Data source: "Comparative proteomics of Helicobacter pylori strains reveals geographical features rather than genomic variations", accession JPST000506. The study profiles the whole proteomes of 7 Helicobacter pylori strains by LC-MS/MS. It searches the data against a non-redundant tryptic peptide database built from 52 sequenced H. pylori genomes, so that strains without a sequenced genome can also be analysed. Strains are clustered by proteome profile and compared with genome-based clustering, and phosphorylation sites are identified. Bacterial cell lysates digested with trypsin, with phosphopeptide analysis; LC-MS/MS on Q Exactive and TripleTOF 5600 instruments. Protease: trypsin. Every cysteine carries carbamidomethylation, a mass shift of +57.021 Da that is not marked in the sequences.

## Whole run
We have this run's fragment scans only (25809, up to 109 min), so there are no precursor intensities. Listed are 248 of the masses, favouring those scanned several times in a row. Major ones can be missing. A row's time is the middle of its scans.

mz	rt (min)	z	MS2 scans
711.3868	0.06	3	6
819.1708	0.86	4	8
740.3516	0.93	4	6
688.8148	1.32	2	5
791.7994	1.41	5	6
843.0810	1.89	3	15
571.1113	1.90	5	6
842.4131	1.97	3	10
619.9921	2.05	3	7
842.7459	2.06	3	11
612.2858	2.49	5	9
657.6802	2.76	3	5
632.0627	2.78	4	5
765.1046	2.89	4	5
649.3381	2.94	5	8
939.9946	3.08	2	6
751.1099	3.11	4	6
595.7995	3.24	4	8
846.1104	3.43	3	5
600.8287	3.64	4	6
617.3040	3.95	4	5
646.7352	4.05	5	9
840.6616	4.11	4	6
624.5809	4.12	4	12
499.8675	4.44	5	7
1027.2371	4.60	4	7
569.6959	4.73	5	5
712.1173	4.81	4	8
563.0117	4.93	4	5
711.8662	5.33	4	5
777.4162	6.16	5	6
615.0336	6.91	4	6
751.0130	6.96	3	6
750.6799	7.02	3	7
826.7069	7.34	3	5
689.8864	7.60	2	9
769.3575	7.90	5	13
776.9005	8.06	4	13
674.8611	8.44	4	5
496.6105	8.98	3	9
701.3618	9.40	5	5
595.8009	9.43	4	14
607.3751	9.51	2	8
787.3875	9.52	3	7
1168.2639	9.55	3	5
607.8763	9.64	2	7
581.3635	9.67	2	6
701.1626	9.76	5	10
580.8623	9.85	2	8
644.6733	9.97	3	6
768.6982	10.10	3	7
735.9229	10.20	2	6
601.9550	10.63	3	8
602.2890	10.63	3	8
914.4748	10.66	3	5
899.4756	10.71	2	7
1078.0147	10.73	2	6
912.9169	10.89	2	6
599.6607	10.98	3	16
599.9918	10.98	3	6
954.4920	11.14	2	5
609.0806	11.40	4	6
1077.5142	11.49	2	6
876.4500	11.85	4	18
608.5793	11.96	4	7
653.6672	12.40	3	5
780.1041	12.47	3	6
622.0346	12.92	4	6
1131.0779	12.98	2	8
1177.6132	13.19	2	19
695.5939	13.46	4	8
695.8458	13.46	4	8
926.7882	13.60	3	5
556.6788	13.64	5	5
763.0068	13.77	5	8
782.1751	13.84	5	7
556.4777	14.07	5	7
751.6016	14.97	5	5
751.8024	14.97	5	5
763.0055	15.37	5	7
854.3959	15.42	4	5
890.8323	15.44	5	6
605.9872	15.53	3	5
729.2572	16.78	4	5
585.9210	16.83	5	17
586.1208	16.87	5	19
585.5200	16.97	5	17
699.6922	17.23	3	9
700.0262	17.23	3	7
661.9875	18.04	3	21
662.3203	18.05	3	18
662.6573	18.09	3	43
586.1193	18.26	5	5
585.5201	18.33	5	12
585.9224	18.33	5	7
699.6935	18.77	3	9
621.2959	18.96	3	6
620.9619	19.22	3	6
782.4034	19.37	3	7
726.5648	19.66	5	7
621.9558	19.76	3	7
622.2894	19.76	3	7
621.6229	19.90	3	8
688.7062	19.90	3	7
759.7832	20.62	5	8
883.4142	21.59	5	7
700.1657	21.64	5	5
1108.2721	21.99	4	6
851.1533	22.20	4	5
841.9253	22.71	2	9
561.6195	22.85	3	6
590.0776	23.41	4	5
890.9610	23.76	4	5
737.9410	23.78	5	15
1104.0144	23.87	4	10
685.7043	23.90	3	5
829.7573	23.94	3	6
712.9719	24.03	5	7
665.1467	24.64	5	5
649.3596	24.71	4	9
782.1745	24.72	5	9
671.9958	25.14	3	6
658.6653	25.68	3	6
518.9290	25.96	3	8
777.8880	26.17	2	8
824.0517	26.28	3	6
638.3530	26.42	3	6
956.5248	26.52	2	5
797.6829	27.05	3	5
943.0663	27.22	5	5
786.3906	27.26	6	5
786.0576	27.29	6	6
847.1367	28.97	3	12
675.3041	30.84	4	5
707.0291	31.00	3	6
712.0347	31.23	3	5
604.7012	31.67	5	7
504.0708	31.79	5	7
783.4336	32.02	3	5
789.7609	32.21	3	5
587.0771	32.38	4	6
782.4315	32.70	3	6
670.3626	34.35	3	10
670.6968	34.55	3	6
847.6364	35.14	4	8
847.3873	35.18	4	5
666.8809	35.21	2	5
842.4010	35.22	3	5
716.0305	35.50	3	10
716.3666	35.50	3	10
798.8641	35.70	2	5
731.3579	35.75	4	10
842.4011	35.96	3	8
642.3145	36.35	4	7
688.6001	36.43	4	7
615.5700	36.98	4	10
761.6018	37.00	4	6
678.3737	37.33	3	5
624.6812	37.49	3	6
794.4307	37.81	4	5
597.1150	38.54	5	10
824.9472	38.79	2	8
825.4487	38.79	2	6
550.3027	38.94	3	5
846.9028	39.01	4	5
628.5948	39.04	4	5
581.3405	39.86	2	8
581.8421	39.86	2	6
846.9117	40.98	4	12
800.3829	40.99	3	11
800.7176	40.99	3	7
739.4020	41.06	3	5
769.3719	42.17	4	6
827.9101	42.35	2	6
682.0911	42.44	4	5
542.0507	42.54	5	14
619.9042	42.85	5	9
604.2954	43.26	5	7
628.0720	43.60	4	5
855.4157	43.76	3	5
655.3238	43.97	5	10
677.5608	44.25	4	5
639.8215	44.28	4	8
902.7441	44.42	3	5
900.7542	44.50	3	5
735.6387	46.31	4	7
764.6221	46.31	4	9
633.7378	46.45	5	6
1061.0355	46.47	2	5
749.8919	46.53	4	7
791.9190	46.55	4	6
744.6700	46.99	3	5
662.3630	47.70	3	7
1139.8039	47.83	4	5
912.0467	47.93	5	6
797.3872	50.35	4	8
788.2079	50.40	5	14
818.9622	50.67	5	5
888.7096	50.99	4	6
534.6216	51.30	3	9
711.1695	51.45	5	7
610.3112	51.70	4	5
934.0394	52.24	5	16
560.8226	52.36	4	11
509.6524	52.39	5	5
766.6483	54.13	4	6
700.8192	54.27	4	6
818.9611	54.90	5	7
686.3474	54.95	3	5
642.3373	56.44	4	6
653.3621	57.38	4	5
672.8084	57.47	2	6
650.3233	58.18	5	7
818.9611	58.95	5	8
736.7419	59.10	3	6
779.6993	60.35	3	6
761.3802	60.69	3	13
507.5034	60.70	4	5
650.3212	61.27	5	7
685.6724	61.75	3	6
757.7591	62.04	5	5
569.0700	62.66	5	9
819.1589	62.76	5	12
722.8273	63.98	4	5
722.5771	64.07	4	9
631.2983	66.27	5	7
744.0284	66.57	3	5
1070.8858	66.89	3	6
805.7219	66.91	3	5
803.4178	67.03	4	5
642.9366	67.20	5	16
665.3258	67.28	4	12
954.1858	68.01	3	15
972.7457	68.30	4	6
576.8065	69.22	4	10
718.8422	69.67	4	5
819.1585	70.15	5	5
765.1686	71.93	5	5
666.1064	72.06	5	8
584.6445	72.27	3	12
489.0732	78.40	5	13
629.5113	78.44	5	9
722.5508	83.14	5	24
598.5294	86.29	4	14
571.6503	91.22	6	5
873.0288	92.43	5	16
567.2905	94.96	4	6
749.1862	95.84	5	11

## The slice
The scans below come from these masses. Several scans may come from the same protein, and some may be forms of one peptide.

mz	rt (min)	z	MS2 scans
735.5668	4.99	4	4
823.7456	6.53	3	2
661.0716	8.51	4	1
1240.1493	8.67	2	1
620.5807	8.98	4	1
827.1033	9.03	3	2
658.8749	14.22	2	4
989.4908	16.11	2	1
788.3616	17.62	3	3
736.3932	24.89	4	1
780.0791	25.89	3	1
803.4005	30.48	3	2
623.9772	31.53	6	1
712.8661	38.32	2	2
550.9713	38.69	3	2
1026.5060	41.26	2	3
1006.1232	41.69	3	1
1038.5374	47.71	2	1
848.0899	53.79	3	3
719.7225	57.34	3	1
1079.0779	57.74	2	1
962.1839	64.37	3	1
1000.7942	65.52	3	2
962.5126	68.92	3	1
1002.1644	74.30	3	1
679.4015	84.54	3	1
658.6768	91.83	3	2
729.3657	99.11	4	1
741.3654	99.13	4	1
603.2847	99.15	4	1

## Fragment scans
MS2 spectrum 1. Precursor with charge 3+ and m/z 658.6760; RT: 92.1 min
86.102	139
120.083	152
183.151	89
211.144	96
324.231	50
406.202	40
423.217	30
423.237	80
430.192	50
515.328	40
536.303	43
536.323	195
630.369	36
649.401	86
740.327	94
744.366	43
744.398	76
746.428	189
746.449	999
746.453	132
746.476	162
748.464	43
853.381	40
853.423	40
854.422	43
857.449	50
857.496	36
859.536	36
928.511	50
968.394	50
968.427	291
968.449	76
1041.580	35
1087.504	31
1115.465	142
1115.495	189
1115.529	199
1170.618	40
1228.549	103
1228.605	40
Peak assignments: [(120.083, "Imm-F"), (406.202, "y3-NH3"), (423.237, "y3"), (430.192, "b4"), (536.323, "y4"), (649.401, "y5"), (740.327, "b6"), (746.453, "y6"), (853.423, "b7"), (854.422, "b7 iso1"), (859.536, "y7"), (968.427, "b8"), (1087.504, "a9"), (1115.495, "b9"), (1228.605, "b10")]
Rank 1: KGEDYFLDFIPIIFTR
Confidence: 99%
Alternative assignments: n/a
Source protein: Metalloendopeptidase like protein (NCTC13338_01021, A0A377IRH3)

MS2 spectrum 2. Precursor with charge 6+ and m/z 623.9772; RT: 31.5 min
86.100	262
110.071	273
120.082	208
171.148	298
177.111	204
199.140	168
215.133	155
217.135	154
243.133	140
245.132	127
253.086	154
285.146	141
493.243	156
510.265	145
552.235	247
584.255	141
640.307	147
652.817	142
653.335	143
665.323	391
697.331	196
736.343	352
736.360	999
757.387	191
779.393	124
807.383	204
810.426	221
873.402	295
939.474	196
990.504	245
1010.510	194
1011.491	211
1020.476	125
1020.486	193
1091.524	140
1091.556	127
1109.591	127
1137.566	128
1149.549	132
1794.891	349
Peak assignments: [(110.071, "Imm-H"), (120.082, "Imm-F"), (171.148, "a2"), (199.140, "b2"), (493.243, "y4-NH3"), (510.265, "y4"), (652.817, "y11²⁺"), (736.360, "y6"), (779.393, "b21³⁺"), (1020.486, "y8"), (1794.891, "y15")]
Rank 1: VVGFGANHLIEAIELEDHPFFVGVQFHPEFTSR
Confidence: 60%
Alternative assignments: n/a
Source protein: CTP synthase (pyrG, Q9ZM99), if the peptide is right

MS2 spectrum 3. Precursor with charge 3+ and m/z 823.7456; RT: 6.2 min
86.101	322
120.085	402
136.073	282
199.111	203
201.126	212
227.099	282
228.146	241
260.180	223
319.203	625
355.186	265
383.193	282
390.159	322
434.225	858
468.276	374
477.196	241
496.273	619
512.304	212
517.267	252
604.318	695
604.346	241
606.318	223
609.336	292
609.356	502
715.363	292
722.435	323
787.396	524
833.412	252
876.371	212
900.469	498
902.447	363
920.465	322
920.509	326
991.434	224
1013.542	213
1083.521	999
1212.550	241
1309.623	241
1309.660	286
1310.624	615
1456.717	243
Peak assignments: [(136.073, "Imm-Y"), (201.126, "y2-NH3"), (319.203, "y3"), (383.193, "internal PGVE"), (434.225, "y4"), (477.196, "internal PEYS"), (496.273, "internal PGVEL"), (604.318, "y6"), (609.356, "internal PGVELI"), (715.363, "y7-NH3"), (787.396, "b8"), (833.412, "y15-NH3²⁺"), (900.469, "b9"), (902.447, "y9-H2O"), (920.465, "y9"), (1083.521, "y10"), (1309.623, "y12"), (1456.717, "y13")]
Rank 1: AGYPGVELIIFPEYSTQGLN[Deamidated]TAK
Confidence: 90%
Alternative assignments: n/a
Source protein: Formamidase (amiF, O25836)

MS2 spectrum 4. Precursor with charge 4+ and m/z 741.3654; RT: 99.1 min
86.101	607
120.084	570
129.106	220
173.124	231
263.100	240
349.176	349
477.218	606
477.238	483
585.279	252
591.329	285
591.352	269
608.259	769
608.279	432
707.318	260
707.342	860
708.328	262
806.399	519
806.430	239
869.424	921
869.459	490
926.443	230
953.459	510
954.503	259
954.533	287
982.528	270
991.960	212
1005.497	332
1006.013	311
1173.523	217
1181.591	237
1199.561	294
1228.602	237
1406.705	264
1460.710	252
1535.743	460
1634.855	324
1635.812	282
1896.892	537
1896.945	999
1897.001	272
Peak assignments: nothing assigned
Rank 1: no reliable match

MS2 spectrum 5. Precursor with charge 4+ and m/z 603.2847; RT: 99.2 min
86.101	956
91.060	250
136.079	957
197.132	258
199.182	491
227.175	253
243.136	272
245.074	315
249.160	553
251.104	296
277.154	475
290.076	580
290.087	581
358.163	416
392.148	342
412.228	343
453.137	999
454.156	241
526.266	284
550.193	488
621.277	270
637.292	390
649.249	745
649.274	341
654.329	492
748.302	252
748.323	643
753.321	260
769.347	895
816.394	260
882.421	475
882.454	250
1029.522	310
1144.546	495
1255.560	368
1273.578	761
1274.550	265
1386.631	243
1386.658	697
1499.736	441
Peak assignments: [(227.175, "internal LI"), (245.074, "internal ED"), (249.160, "internal YL-CO"), (277.154, "internal YL"), (290.076, "b2"), (412.228, "y3"), (453.137, "b3"), (526.266, "y4"), (550.193, "b4"), (637.292, "y10²⁺"), (649.274, "b5"), (654.329, "y5"), (748.323, "b6"), (769.347, "y6"), (882.454, "y7"), (1029.522, "y8"), (1144.546, "y9"), (1255.560, "y10-H2O"), (1273.578, "y10"), (1386.658, "y11"), (1499.736, "y12")]
Rank 1: CEYPVVYLIEDFIDQNHQK
Confidence: 99%
Alternative assignments: n/a
Source protein: a variant or close relative of CTP synthase (pyrG, Q9ZM99)

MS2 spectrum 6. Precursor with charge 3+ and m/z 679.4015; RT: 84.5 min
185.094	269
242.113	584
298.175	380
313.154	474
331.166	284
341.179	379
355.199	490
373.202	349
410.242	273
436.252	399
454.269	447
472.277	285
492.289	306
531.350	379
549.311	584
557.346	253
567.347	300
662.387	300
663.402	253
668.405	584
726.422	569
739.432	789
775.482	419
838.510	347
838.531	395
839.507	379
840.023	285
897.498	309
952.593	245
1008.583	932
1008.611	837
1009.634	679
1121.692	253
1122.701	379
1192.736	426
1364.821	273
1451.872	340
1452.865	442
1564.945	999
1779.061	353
Peak assignments: [(341.179, "b4-H2O"), (454.269, "b5-H2O"), (472.277, "b5"), (531.350, "y5"), (567.347, "b6-H2O"), (668.405, "y6"), (726.422, "y15²⁺"), (739.432, "y7"), (838.510, "y8"), (839.507, "y17²⁺"), (897.498, "b10-H2O"), (1008.611, "y10"), (1121.692, "y11"), (1192.736, "y12"), (1364.821, "y14"), (1451.872, "y15"), (1452.865, "y15 iso1"), (1564.945, "y16"), (1779.061, "y18")]
Rank 1: VGTTLLSATAIGIVAHALLSK
Confidence: 99%
Alternative assignments: n/a
Source protein: Ni/Fe hydrogenase (BB451_04370, A0AB73QTL7)

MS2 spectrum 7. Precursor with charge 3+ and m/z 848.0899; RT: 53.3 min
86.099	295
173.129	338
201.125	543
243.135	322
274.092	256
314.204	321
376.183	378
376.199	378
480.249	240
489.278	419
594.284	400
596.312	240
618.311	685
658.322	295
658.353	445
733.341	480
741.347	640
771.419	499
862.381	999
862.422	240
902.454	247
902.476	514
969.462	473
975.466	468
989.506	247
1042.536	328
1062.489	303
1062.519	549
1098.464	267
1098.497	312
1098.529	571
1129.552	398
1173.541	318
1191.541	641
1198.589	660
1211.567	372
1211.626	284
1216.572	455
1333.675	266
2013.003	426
Peak assignments: [(86.099, "Imm-L/I"), (173.129, "a2"), (201.125, "b2"), (243.135, "internal LE"), (314.204, "b3"), (376.199, "y3"), (489.278, "y4"), (618.311, "y5"), (733.341, "y6"), (862.381, "y7"), (975.466, "y8"), (1062.519, "y9"), (1173.541, "y10-H2O"), (1191.541, "y10"), (2013.003, "y18")]
Rank 1: SLLESPPSNISLLESLEDEISNR
Confidence: 99%
Alternative assignments: n/a
Source protein: Isoprenyl transferase (uppS, A0AAD1DAH4) (or a close relative)
Further peaks fit a co-eluting peptide: AQLHHAIMSASSVIEEVFNDFAK (3+, m/z 848.75): y5 594.284, y6 741.347, b7 771.419, b8 902.454, y8 969.462, y9 1098.497

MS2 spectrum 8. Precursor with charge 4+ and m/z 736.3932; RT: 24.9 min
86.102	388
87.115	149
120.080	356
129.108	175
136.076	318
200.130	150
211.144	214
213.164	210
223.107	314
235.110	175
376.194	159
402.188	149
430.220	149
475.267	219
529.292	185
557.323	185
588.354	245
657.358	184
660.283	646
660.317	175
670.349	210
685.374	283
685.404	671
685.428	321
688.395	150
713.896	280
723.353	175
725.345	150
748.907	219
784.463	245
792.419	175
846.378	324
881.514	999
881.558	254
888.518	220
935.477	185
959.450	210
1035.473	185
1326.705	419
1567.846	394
Peak assignments: [(120.080, "Imm-F"), (376.194, "y3"), (475.267, "y4"), (588.354, "y5"), (657.358, "internal PIEGFL"), (660.317, "b13²⁺"), (685.404, "y6"), (784.463, "y7"), (881.514, "y8")]
Rank 1: [Acetyl]-GSIGSM[Oxidation]GKPIEGFLVAAIQFPVPIVNSR
Confidence: 90%
Alternative assignments: n/a
Source protein: Formamidase (amiF, O25836)

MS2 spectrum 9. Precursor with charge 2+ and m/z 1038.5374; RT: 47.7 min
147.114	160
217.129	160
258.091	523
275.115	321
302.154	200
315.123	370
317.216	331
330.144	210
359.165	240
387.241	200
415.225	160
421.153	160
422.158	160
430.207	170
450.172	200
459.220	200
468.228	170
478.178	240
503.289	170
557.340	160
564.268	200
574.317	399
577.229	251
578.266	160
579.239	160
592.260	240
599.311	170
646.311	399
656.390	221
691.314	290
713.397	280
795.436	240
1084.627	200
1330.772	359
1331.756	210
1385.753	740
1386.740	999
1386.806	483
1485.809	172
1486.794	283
Peak assignments: [(147.114, "y1"), (317.216, "y3"), (415.225, "y4-NH3"), (503.289, "y5"), (574.317, "y6"), (1084.627, "y11"), (1385.753, "y14")]
Rank 1: LGPCYVGPFGLLQVAADGIK selected as M+1
Confidence: 30%
Alternative assignments: n/a
Source protein: NADH-quinone oxidoreductase subunit H (nuoH, O25857), if the peptide is right

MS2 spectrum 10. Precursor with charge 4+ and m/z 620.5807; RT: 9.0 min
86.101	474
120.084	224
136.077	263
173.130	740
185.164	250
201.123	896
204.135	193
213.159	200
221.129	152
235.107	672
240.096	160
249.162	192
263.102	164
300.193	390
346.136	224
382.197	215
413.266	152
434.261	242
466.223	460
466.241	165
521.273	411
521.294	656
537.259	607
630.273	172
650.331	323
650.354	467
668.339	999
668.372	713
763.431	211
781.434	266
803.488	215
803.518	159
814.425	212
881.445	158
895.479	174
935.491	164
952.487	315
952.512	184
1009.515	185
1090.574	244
Peak assignments: [(120.084, "Imm-F"), (136.077, "Imm-Y"), (173.130, "a2"), (185.164, "internal LV-CO"), (201.123, "b2"), (213.159, "internal LV"), (235.107, "internal FS"), (300.193, "b3"), (434.261, "y4"), (521.273, "internal IYPF"), (521.294, "y5"), (650.354, "y6-H2O"), (668.339, "y13-NH3²⁺"), (668.372, "y6"), (763.431, "y7-H2O"), (781.434, "y7"), (895.479, "y8"), (935.491, "y9-NH3"), (952.487, "y18²⁺"), (952.512, "y9"), (1090.574, "y20²⁺")]
Rank 1: SLVIYPFHLGVTEAGNLFSSSIK
Confidence: 90%
Alternative assignments: n/a
Source protein: a variant or close relative of 4-hydroxy-3-methylbut-2-en-1-yl diphosphate synthase (flavodoxin) (ispG, Q9ZLL0)

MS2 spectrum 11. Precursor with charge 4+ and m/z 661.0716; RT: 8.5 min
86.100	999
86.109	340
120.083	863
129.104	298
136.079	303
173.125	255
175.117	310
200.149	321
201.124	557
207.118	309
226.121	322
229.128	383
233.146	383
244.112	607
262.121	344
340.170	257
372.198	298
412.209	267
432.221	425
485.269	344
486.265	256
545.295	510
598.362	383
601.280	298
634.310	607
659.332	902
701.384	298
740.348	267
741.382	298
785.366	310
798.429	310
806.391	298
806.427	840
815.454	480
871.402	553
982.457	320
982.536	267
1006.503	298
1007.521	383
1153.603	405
Peak assignments: [(120.083, "Imm-F"), (175.117, "y1"), (226.121, "b2-H2O"), (432.221, "y3"), (485.269, "b5"), (545.295, "y4"), (598.362, "b6"), (798.429, "b8-H2O"), (806.427, "y6"), (1153.603, "y9")]
Rank 1: KN[Deamidated]GALISMENGEATAFSLFNIQER
Confidence: 75%
Alternative assignments: n/a
Source protein: Large ribosomal subunit assembly factor BipA (bipA, O25225), if the peptide is right

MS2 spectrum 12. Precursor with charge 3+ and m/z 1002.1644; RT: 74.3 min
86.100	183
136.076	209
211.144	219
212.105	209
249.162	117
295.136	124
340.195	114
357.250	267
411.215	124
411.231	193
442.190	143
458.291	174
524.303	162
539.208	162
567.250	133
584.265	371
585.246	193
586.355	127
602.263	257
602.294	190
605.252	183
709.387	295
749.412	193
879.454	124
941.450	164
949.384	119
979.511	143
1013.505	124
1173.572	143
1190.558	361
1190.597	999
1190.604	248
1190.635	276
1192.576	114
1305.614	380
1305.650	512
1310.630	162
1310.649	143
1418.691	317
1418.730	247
Peak assignments: [(136.076, "Imm-Y"), (357.250, "y3"), (442.190, "internal PNTE"), (458.291, "y4"), (524.303, "internal PLEAL"), (584.265, "b6-H2O"), (585.246, "b6-NH3"), (586.355, "y5"), (605.252, "internal PNTEY"), (749.412, "y6"), (941.450, "b9"), (979.511, "y8"), (1173.572, "y10-NH3"), (1190.604, "y10"), (1305.650, "y11"), (1310.649, "b13"), (1418.730, "y12")]
Rank 1: NSIN[Deamidated]TAPLEALNAYLLDPNTEYQTPLK
Confidence: 60%
Alternative assignments: N[Deamidated]SINTAPLEALNAYLLDPNTEYQTPLK (prob. 20%)
The fragments leave the site open.
Source protein: Transaldolase (tal, A0AAE7P948), if the peptide is right

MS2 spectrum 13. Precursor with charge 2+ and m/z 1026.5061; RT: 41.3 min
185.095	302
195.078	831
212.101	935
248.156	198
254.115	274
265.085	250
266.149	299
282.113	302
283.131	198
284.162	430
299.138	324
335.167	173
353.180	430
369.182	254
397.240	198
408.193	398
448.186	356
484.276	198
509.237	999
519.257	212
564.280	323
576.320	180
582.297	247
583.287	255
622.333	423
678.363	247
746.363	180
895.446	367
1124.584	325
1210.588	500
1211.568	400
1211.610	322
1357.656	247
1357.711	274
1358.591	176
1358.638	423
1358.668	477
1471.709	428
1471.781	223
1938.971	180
Peak assignments: [(195.078, "b2-NH3"), (212.101, "b2"), (248.156, "y2"), (282.113, "b3-NH3"), (299.138, "b3"), (397.240, "internal PSVI"), (408.193, "y3"), (509.237, "y4"), (564.280, "b6-H2O"), (582.297, "b6"), (622.333, "y5"), (895.446, "y8"), (1210.588, "y11"), (1357.656, "y12")]
Rank 1: NPSPSVIFSDLSSVLTCTK
Confidence: 99%
Alternative assignments: n/a
Source protein: a variant or close relative of Protein hydE (F7218_07505, A0A7K1P1W0)

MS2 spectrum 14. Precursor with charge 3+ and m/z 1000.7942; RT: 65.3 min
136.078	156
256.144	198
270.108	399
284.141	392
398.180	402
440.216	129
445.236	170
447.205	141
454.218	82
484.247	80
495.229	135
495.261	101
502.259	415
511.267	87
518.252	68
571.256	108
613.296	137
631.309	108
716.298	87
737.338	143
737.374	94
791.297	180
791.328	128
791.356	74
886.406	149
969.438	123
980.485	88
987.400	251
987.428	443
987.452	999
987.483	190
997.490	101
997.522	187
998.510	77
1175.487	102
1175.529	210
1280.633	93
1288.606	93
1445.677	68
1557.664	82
Peak assignments: [(136.078, "Imm-Y"), (270.108, "internal PGD"), (398.180, "internal PWN"), (445.236, "y5"), (484.247, "y6-H2O"), (495.229, "internal PWNP"), (502.259, "y6"), (511.267, "internal WNPI"), (571.256, "internal PGDLGM"), (613.296, "y7-H2O"), (631.309, "y7"), (716.298, "internal PWYPGD"), (737.374, "b6-H2O"), (791.328, "y8"), (969.438, "y10-H2O"), (980.485, "b8-NH3"), (987.452, "y10"), (997.522, "b8"), (1175.529, "y12"), (1280.633, "b10"), (1288.606, "y13")]
Rank 1: LFPWNPIEPWYPGDLGMPVCEGPGGSK
Confidence: 90%
Alternative assignments: n/a
Source protein: Formamidase (amiF, O25836)

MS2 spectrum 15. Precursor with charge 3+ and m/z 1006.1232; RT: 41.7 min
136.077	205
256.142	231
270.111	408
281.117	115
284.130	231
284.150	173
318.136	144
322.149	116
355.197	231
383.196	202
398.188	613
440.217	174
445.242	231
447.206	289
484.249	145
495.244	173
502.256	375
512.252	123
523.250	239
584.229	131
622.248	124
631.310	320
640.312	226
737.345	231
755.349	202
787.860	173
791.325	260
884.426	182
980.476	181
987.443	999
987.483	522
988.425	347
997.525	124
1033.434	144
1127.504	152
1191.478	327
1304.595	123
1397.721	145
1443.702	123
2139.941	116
Against scan 14, this peptide measures about 15.99 Da heavier. Shared peaks include scan 14's b8, y5, y6, y7, y8 and y10. Shifted by that mass: scan 14's y13 to 1304.595.
Peak assignments: [(136.077, "Imm-Y"), (445.242, "y5"), (484.249, "y6-H2O"), (502.256, "y6"), (631.310, "y7"), (640.312, "b5-H2O"), (791.325, "y8"), (980.476, "b8-NH3"), (987.443, "y10"), (997.525, "b8"), (1127.504, "y12-CH4SO"), (1304.595, "y13"), (1443.702, "b11")]
Rank 1: LFPWNPIEPWYPGDLGM[Oxidation]PVCEGPGGSK
Confidence: 90%
Alternative assignments: n/a
Source protein: Formamidase (amiF, O25836)

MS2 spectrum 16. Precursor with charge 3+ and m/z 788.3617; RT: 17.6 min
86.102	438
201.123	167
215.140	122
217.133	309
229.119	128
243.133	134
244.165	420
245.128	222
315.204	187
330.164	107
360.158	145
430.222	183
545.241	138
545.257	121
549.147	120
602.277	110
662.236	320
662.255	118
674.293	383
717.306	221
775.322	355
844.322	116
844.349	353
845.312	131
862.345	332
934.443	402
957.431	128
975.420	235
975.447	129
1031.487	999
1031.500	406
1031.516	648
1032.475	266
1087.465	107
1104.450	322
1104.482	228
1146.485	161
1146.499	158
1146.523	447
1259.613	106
Peak assignments: [(201.123, "internal IS"), (215.140, "internal LE-CO"), (217.133, "internal PF-CO"), (229.119, "internal ID"), (243.133, "internal LE"), (244.165, "y2"), (245.128, "internal PF"), (315.204, "y3"), (330.164, "internal SLE"), (430.222, "y4"), (545.257, "y5"), (602.277, "internal PFLED"), (662.236, "b6"), (674.293, "y6"), (717.306, "internal PFLEDD"), (775.322, "b7"), (844.349, "b8-H2O"), (862.345, "b8"), (934.443, "y8"), (957.431, "b9-H2O"), (975.447, "b9"), (1031.500, "y9"), (1087.465, "b10-NH3"), (1104.482, "b10"), (1146.523, "y10"), (1259.613, "y11")]
Rank 1: DPNN[Deamidated]GYISLEIDPFLEDDAPK
Confidence: 80%
Alternative assignments: DPN[Deamidated]NGYISLEIDPFLEDDAPK (prob. 15%)
The fragments leave the site open.
Source protein: Transaldolase (tal, A0AAE7P948)

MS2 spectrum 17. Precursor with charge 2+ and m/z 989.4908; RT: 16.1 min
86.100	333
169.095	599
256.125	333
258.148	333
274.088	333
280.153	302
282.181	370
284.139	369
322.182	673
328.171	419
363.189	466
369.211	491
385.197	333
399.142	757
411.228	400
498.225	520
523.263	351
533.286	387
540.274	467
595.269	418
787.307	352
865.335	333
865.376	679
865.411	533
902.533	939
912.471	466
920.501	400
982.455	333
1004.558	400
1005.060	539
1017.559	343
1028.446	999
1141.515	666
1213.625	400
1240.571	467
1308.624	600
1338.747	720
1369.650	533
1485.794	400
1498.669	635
Peak assignments: [(169.095, "b2-H2O"), (258.148, "b3"), (322.182, "y2"), (920.501, "y7")]
Rank 1: VSAMAVRPDMENILERF
Confidence: 35%
Alternative assignments: n/a
Source protein: Potassium channel protein (EGV97_02945, A0A1V3A3V3), if the peptide is right

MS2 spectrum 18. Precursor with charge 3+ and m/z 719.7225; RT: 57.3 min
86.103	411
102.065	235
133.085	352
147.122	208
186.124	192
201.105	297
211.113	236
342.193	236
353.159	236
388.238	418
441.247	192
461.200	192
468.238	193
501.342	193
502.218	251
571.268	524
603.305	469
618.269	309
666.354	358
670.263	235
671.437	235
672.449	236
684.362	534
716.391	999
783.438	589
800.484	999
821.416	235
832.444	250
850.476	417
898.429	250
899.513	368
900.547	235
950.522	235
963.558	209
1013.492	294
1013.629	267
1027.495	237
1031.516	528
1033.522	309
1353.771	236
Peak assignments: [(501.342, "y5"), (618.269, "b6"), (671.437, "y7"), (800.484, "y8"), (1013.492, "b11-H2O"), (1031.516, "b11")]
Rank 1: SSSENLSVGLGLNVEGLLGALK
Confidence: 60%
Alternative assignments: n/a
Source protein: Nucleoside triphosphate pyrophosphatase (HP_1240, O25838), if the peptide is right

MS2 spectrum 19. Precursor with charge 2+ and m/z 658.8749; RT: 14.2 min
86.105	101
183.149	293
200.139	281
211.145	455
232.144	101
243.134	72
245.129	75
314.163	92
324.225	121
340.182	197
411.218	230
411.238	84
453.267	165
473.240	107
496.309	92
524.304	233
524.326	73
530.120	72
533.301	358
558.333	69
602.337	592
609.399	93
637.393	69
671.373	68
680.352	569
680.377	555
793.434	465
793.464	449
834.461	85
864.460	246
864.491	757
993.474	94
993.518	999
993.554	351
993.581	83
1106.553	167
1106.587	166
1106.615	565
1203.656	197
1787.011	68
Peak assignments: [(183.149, "a2"), (211.145, "b2"), (232.144, "y2"), (243.134, "internal LE"), (324.225, "b3"), (453.267, "b4"), (496.309, "a5"), (524.304, "b5"), (533.301, "y5"), (602.337, "y11²⁺"), (609.399, "a6"), (637.393, "b6"), (671.373, "internal PLEALF"), (680.377, "y6"), (793.464, "y7"), (864.491, "y8"), (993.554, "y9"), (1106.615, "y10"), (1203.656, "y11")]
Rank 1: LPLEALFSTLGR
Confidence: 99%
Alternative assignments: n/a
Source protein: Nickel-dependent hydrogenase large subunit (F7218_07490, A0A7K1P1Y1)

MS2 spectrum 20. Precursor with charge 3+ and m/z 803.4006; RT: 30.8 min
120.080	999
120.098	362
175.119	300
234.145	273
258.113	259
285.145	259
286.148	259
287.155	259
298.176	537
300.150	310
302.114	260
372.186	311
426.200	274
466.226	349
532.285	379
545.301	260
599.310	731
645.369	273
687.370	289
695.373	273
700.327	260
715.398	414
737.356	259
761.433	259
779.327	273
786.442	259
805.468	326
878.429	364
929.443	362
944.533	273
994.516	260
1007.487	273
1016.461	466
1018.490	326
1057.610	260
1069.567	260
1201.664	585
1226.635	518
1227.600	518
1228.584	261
Peak assignments: [(120.080, "Imm-F"), (234.145, "y2"), (298.176, "internal PIS"), (372.186, "b3"), (599.310, "b6"), (700.327, "y6"), (929.443, "y8"), (1016.461, "y9")]
Rank 1: [Gln->pyro-Glu]-QIFIGGVAIGGDAPISTQSMTFSK
Confidence: 90%
Alternative assignments: n/a
Source protein: 4-hydroxy-3-methylbut-2-en-1-yl diphosphate synthase (flavodoxin) (ispG, Q9ZLL0)

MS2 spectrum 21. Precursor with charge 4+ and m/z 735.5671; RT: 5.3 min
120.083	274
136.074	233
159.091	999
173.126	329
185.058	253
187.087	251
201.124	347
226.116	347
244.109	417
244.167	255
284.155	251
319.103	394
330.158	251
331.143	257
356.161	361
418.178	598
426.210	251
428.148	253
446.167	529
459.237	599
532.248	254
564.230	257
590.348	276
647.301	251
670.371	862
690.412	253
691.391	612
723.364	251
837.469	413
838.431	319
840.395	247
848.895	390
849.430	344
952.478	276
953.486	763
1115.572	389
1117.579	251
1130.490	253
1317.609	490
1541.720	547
Peak assignments: nothing assigned
Rank 1: not identified

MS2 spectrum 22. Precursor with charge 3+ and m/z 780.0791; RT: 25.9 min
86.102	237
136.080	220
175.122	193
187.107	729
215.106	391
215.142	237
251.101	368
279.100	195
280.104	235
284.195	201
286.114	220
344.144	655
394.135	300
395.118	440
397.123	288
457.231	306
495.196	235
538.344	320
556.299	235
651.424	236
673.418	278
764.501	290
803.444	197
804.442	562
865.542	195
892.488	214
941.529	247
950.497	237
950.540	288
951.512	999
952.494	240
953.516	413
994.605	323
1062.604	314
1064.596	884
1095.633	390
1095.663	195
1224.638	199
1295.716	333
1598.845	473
Peak assignments: [(175.122, "y1"), (187.107, "a2"), (215.106, "b2"), (284.195, "internal IVA"), (344.144, "b3"), (457.231, "b4"), (538.344, "y4"), (556.299, "b5"), (651.424, "y5"), (764.501, "y6"), (941.529, "y17²⁺"), (994.605, "y8"), (1095.663, "y9"), (1295.716, "y11"), (1598.845, "y14")]
Rank 1: DVEIVAIN[Deamidated]STAETETLLHLIR
Confidence: 95%
Alternative assignments: n/a
Source protein: Type I glyceraldehyde-3-phosphate dehydrogenase (gap, A0A7K1NZP3)

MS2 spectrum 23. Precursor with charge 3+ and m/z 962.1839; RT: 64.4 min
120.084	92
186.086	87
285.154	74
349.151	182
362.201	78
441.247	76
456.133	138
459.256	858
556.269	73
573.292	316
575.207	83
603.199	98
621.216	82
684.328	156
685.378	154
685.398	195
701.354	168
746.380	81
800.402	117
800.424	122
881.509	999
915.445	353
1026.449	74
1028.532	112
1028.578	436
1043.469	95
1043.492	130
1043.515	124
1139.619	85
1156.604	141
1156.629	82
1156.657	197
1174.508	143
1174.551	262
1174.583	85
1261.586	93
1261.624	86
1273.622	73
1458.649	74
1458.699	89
Peak assignments: [(120.084, "Imm-F"), (441.247, "internal FPVP"), (685.398, "y6"), (881.509, "y8"), (1028.578, "y9"), (1139.619, "y10-NH3"), (1156.657, "y10"), (1261.624, "b13")]
Rank 1: GSIGSMGKPIEGFLVAAIQFPVPIVNSR
Confidence: 60%
Alternative assignments: n/a
Source protein: Formamidase (amiF, O25836), if the peptide is right

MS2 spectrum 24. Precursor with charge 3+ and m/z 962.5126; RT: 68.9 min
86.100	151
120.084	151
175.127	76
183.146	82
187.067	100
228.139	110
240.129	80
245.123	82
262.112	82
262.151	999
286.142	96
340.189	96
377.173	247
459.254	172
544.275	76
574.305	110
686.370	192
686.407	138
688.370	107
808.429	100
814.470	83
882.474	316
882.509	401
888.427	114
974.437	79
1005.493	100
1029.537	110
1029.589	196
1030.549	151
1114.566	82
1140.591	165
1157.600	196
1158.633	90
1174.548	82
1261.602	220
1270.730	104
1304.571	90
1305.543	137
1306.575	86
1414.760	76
Peak assignments: [(120.084, "Imm-F"), (245.123, "y2-NH3"), (262.151, "y2"), (340.189, "internal PIE"), (377.173, "y3"), (544.275, "internal PIEGF"), (686.370, "y6"), (808.429, "b17²⁺"), (882.509, "y8"), (1029.589, "y9"), (1114.566, "b12"), (1140.591, "y10-NH3"), (1261.602, "b13"), (1270.730, "y11"), (1414.760, "y27²⁺")]
Rank 1: GSIGSMGKPIEGFLVAAIQFPVPIVN[Deamidated]SR
Confidence: 90%
Alternative assignments: n/a
Source protein: Formamidase (amiF, O25836)

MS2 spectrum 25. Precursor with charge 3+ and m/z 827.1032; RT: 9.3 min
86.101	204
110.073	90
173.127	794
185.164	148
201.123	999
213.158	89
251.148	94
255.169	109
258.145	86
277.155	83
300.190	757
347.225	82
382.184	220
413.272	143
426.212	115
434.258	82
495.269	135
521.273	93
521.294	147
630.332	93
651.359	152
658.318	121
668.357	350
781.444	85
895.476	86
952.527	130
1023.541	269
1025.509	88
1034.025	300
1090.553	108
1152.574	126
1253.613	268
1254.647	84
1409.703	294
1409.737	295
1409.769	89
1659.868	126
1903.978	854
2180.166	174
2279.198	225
The same neutral mass as scan 10, at another charge and at about the same time. Shared peaks include that scan's b3, y4, y5, y6, y7, y8, y9 and y20²⁺.
Peak assignments: [(110.073, "Imm-H"), (173.127, "a2"), (185.164, "internal LV-CO"), (201.123, "b2"), (213.158, "internal LV"), (251.148, "internal HL"), (258.145, "internal GVT"), (277.155, "internal IY"), (300.190, "b3"), (347.225, "y3"), (382.184, "internal PFH"), (413.272, "b4"), (434.258, "y4"), (495.269, "internal PFHL"), (521.273, "internal IYPF"), (521.294, "y5"), (651.359, "internal PFHLGV"), (668.357, "y6"), (781.444, "y7"), (895.476, "y8"), (952.527, "y9"), (1023.541, "y10"), (1025.509, "y19-NH3²⁺"), (1034.025, "y19²⁺"), (1090.553, "y20²⁺"), (1152.574, "y11"), (1253.613, "y12"), (1409.737, "y14"), (1659.868, "y16"), (1903.978, "y18"), (2180.166, "y20"), (2279.198, "y21")]
Rank 1: SLVIYPFHLGVTEAGNLFSSSIK
Confidence: 99%
Alternative assignments: n/a
Source protein: a variant or close relative of 4-hydroxy-3-methylbut-2-en-1-yl diphosphate synthase (flavodoxin) (ispG, Q9ZLL0)

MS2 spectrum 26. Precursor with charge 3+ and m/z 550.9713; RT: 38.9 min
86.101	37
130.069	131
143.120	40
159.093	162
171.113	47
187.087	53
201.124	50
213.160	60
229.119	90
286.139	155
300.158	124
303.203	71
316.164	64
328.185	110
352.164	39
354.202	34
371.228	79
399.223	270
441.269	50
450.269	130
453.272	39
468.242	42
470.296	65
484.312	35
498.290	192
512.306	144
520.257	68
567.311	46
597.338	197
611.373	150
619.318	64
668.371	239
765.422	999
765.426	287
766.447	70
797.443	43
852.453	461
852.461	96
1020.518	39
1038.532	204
Peak assignments: nothing assigned
Rank 1: unidentified

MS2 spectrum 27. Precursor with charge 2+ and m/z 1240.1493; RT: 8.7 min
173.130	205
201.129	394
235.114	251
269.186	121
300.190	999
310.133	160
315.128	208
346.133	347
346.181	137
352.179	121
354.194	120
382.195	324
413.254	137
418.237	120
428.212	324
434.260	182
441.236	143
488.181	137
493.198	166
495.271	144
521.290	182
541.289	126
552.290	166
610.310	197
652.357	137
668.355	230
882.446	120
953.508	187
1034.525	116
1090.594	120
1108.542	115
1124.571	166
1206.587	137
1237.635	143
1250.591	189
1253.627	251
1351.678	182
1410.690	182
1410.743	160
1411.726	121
Same neutral mass as scan 25, in a different charge state. Recurring here: that scan's b3, y4, y5, y6 and y12.
Peak assignments: [(173.130, "a2"), (300.190, "b3"), (434.260, "y4"), (495.271, "internal PFHL"), (521.290, "y5"), (552.290, "internal PFHLG"), (668.355, "y6"), (1253.627, "y12")]
Rank 1: SLVIYPFHLGVTEAGNLFSSSIK
Confidence: 60%
Alternative assignments: n/a
Source protein: a variant or close relative of 4-hydroxy-3-methylbut-2-en-1-yl diphosphate synthase (flavodoxin) (ispG, Q9ZLL0), if the peptide is right

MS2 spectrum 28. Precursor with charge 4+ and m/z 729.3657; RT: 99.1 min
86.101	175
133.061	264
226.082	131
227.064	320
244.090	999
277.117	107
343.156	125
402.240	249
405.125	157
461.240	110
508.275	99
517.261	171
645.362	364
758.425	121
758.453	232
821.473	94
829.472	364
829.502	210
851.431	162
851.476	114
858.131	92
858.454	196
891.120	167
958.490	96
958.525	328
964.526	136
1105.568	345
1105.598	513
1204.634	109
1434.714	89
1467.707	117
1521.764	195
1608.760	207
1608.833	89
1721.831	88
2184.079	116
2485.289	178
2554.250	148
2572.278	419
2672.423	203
Peak assignments: [(226.082, "b2-H2O"), (227.064, "b2-NH3"), (244.090, "b2"), (277.117, "internal FE"), (343.156, "b3"), (402.240, "y3"), (517.261, "y4"), (645.362, "y5"), (758.453, "y6"), (829.502, "y7"), (891.120, "y24³⁺"), (958.525, "y8"), (1105.598, "y9"), (1434.714, "y12"), (1521.764, "y13"), (1608.760, "y14"), (1721.831, "y15"), (2184.079, "y19-H2O"), (2485.289, "y22"), (2554.250, "y23-H2O"), (2572.278, "y23")]
Rank 1: DQVSGLLHTIELSSDDVFEAIKDQVR
Confidence: 90%
Alternative assignments: n/a
Source protein: Cell shape-determining protein MreB (mreB, A0A2A6WC03)

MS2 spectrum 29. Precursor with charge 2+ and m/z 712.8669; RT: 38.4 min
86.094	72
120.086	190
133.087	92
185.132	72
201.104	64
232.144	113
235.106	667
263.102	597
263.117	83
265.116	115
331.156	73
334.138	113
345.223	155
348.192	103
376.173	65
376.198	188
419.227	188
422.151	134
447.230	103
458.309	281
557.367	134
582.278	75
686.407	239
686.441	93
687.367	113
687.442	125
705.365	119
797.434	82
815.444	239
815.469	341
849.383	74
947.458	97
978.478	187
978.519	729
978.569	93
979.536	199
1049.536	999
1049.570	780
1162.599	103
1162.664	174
Peak assignments: [(86.094, "Imm-L/I"), (232.144, "y2"), (235.106, "a2"), (263.102, "b2"), (345.223, "y3"), (348.192, "a3"), (419.227, "a4"), (447.230, "b4"), (458.309, "y4"), (557.367, "y5"), (686.407, "y6"), (815.469, "y7"), (978.519, "y8"), (1049.570, "y9"), (1162.664, "y10")]
Rank 1: N[Deamidated]FIAYEEVLLGR
Confidence: 95%
Alternative assignments: n/a
Source protein: Nickel-dependent hydrogenase large subunit (F7218_07490, A0A7K1P1Y1)

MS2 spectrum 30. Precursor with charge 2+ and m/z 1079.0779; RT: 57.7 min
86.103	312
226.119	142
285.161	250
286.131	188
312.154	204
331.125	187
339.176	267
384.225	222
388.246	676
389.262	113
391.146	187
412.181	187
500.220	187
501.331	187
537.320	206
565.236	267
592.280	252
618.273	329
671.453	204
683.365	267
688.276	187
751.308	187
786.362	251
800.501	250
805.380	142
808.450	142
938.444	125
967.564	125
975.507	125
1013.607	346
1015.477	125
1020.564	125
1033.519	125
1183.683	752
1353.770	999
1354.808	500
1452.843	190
Peak assignments: [(331.125, "internal SEN"), (384.225, "internal GLNV"), (391.146, "b4"), (501.331, "y5"), (618.273, "b6"), (671.453, "y7"), (688.276, "b7-NH3"), (786.362, "b8-H2O"), (800.501, "y8"), (1013.607, "y10"), (1183.683, "y12")]
Rank 1: SSSENLSVGLGLNVEGLLGALK
Confidence: 90%
Alternative assignments: n/a
Source protein: Nucleoside triphosphate pyrophosphatase (HP_1240, O25838)

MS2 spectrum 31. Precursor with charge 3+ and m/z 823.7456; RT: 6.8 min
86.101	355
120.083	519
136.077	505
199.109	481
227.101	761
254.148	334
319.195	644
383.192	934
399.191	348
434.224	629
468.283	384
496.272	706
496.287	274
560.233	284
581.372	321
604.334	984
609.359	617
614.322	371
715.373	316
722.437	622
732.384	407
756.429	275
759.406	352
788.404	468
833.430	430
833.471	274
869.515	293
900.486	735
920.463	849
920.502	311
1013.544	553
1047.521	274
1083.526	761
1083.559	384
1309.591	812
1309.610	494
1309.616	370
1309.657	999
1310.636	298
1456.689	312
Same precursor as scan 3. The peaks in common include that scan's b9, y3, y4, y9, y10, y12 and y13.
Peak assignments: [(120.083, "Imm-F"), (136.077, "Imm-Y"), (254.148, "internal PGV"), (319.195, "y3"), (383.192, "internal PGVE"), (434.224, "y4"), (496.272, "internal PGVEL"), (604.334, "y6"), (609.359, "internal PGVELI"), (732.384, "y7"), (833.430, "y8"), (900.486, "b9"), (920.463, "y9"), (1083.526, "y10"), (1309.616, "y12"), (1456.689, "y13")]
Rank 1: AGYPGVELIIFPEYSTQGLN[Deamidated]TAK
Confidence: 90%
Alternative assignments: n/a
Source protein: Formamidase (amiF, O25836)

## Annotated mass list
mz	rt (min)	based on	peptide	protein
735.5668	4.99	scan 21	unknown	-
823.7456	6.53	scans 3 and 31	AGYPGVELIIFPEYSTQGLN[Deamidated]TAK	amiF
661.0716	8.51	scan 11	KN[Deamidated]GALISMENGEATAFSLFNIQER (uncertain)	bipA, if the peptide is right
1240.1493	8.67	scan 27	SLVIYPFHLGVTEAGNLFSSSIK (uncertain)	a variant or close relative of ispG, if the peptide is right
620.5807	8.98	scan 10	SLVIYPFHLGVTEAGNLFSSSIK	a variant or close relative of ispG
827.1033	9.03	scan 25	SLVIYPFHLGVTEAGNLFSSSIK	a variant or close relative of ispG
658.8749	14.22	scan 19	LPLEALFSTLGR	Nickel-dependent hydrogenase large subunit (A0A7K1P1Y1)
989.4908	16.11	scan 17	VSAMAVRPDMENILERF (only a guess)	Potassium channel protein (A0A1V3A3V3), if the peptide is right
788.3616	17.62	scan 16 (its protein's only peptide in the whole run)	DPNN[Deamidated]GYISLEIDPFLEDDAPK (site uncertain)	tal (rests on one peptide)
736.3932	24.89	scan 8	[Acetyl]-GSIGSM[Oxidation]GKPIEGFLVAAIQFPVPIVNSR	amiF
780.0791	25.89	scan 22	DVEIVAIN[Deamidated]STAETETLLHLIR	gap
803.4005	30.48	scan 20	[Gln->pyro-Glu]-QIFIGGVAIGGDAPISTQSMTFSK	ispG
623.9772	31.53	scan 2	VVGFGANHLIEAIELEDHPFFVGVQFHPEFTSR (uncertain)	pyrG, if the peptide is right
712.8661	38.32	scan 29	N[Deamidated]FIAYEEVLLGR	Nickel-dependent hydrogenase large subunit (A0A7K1P1Y1)
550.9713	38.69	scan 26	unknown	-
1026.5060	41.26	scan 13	NPSPSVIFSDLSSVLTCTK	a variant or close relative of Protein hydE (A0A7K1P1W0)
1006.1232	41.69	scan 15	LFPWNPIEPWYPGDLGM[Oxidation]PVCEGPGGSK	amiF
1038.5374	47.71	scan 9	LGPCYVGPFGLLQVAADGIK selected as M+1 (only a guess)	nuoH, if the peptide is right
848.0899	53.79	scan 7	SLLESPPSNISLLESLEDEISNR	uppS (or a close relative)
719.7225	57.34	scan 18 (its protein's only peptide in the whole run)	SSSENLSVGLGLNVEGLLGALK (uncertain)	HP_1240, if the peptide is right (rests on one peptide)
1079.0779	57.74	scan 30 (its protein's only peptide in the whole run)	SSSENLSVGLGLNVEGLLGALK	HP_1240 (rests on one peptide)
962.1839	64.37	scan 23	GSIGSMGKPIEGFLVAAIQFPVPIVNSR (uncertain)	amiF, if the peptide is right
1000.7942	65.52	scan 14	LFPWNPIEPWYPGDLGMPVCEGPGGSK	amiF
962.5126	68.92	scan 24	GSIGSMGKPIEGFLVAAIQFPVPIVN[Deamidated]SR	amiF
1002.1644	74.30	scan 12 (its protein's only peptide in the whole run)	NSIN[Deamidated]TAPLEALNAYLLDPNTEYQTPLK (uncertain)	tal, if the peptide is right (rests on one peptide)
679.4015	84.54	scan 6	VGTTLLSATAIGIVAHALLSK	Ni/Fe hydrogenase (A0AB73QTL7)
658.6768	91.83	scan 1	KGEDYFLDFIPIIFTR	Metalloendopeptidase like protein (A0A377IRH3)
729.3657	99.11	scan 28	DQVSGLLHTIELSSDDVFEAIKDQVR	mreB
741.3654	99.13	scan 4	unknown	-
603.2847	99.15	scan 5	CEYPVVYLIEDFIDQNHQK	a variant or close relative of pyrG

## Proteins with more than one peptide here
- Scans 3, 8, 14, 15, 24 and 31: 3 peptides of Formamidase (amiF, O25836). These scans cover residues 2-29, 48-70 and 134-160 of its 334 residues. Scan 23 may belong here too.
- Scans 10, 20 and 25: 2 peptides of 4-hydroxy-3-methylbut-2-en-1-yl diphosphate synthase (flavodoxin) (ispG, Q9ZLL0) or of its close relatives. Scan 27 may belong here too.
- Scans 19 and 29: 2 peptides of Nickel-dependent hydrogenase large subunit (F7218_07490, A0A7K1P1Y1). These scans cover residues 280-291 and 419-430 of its 578 residues.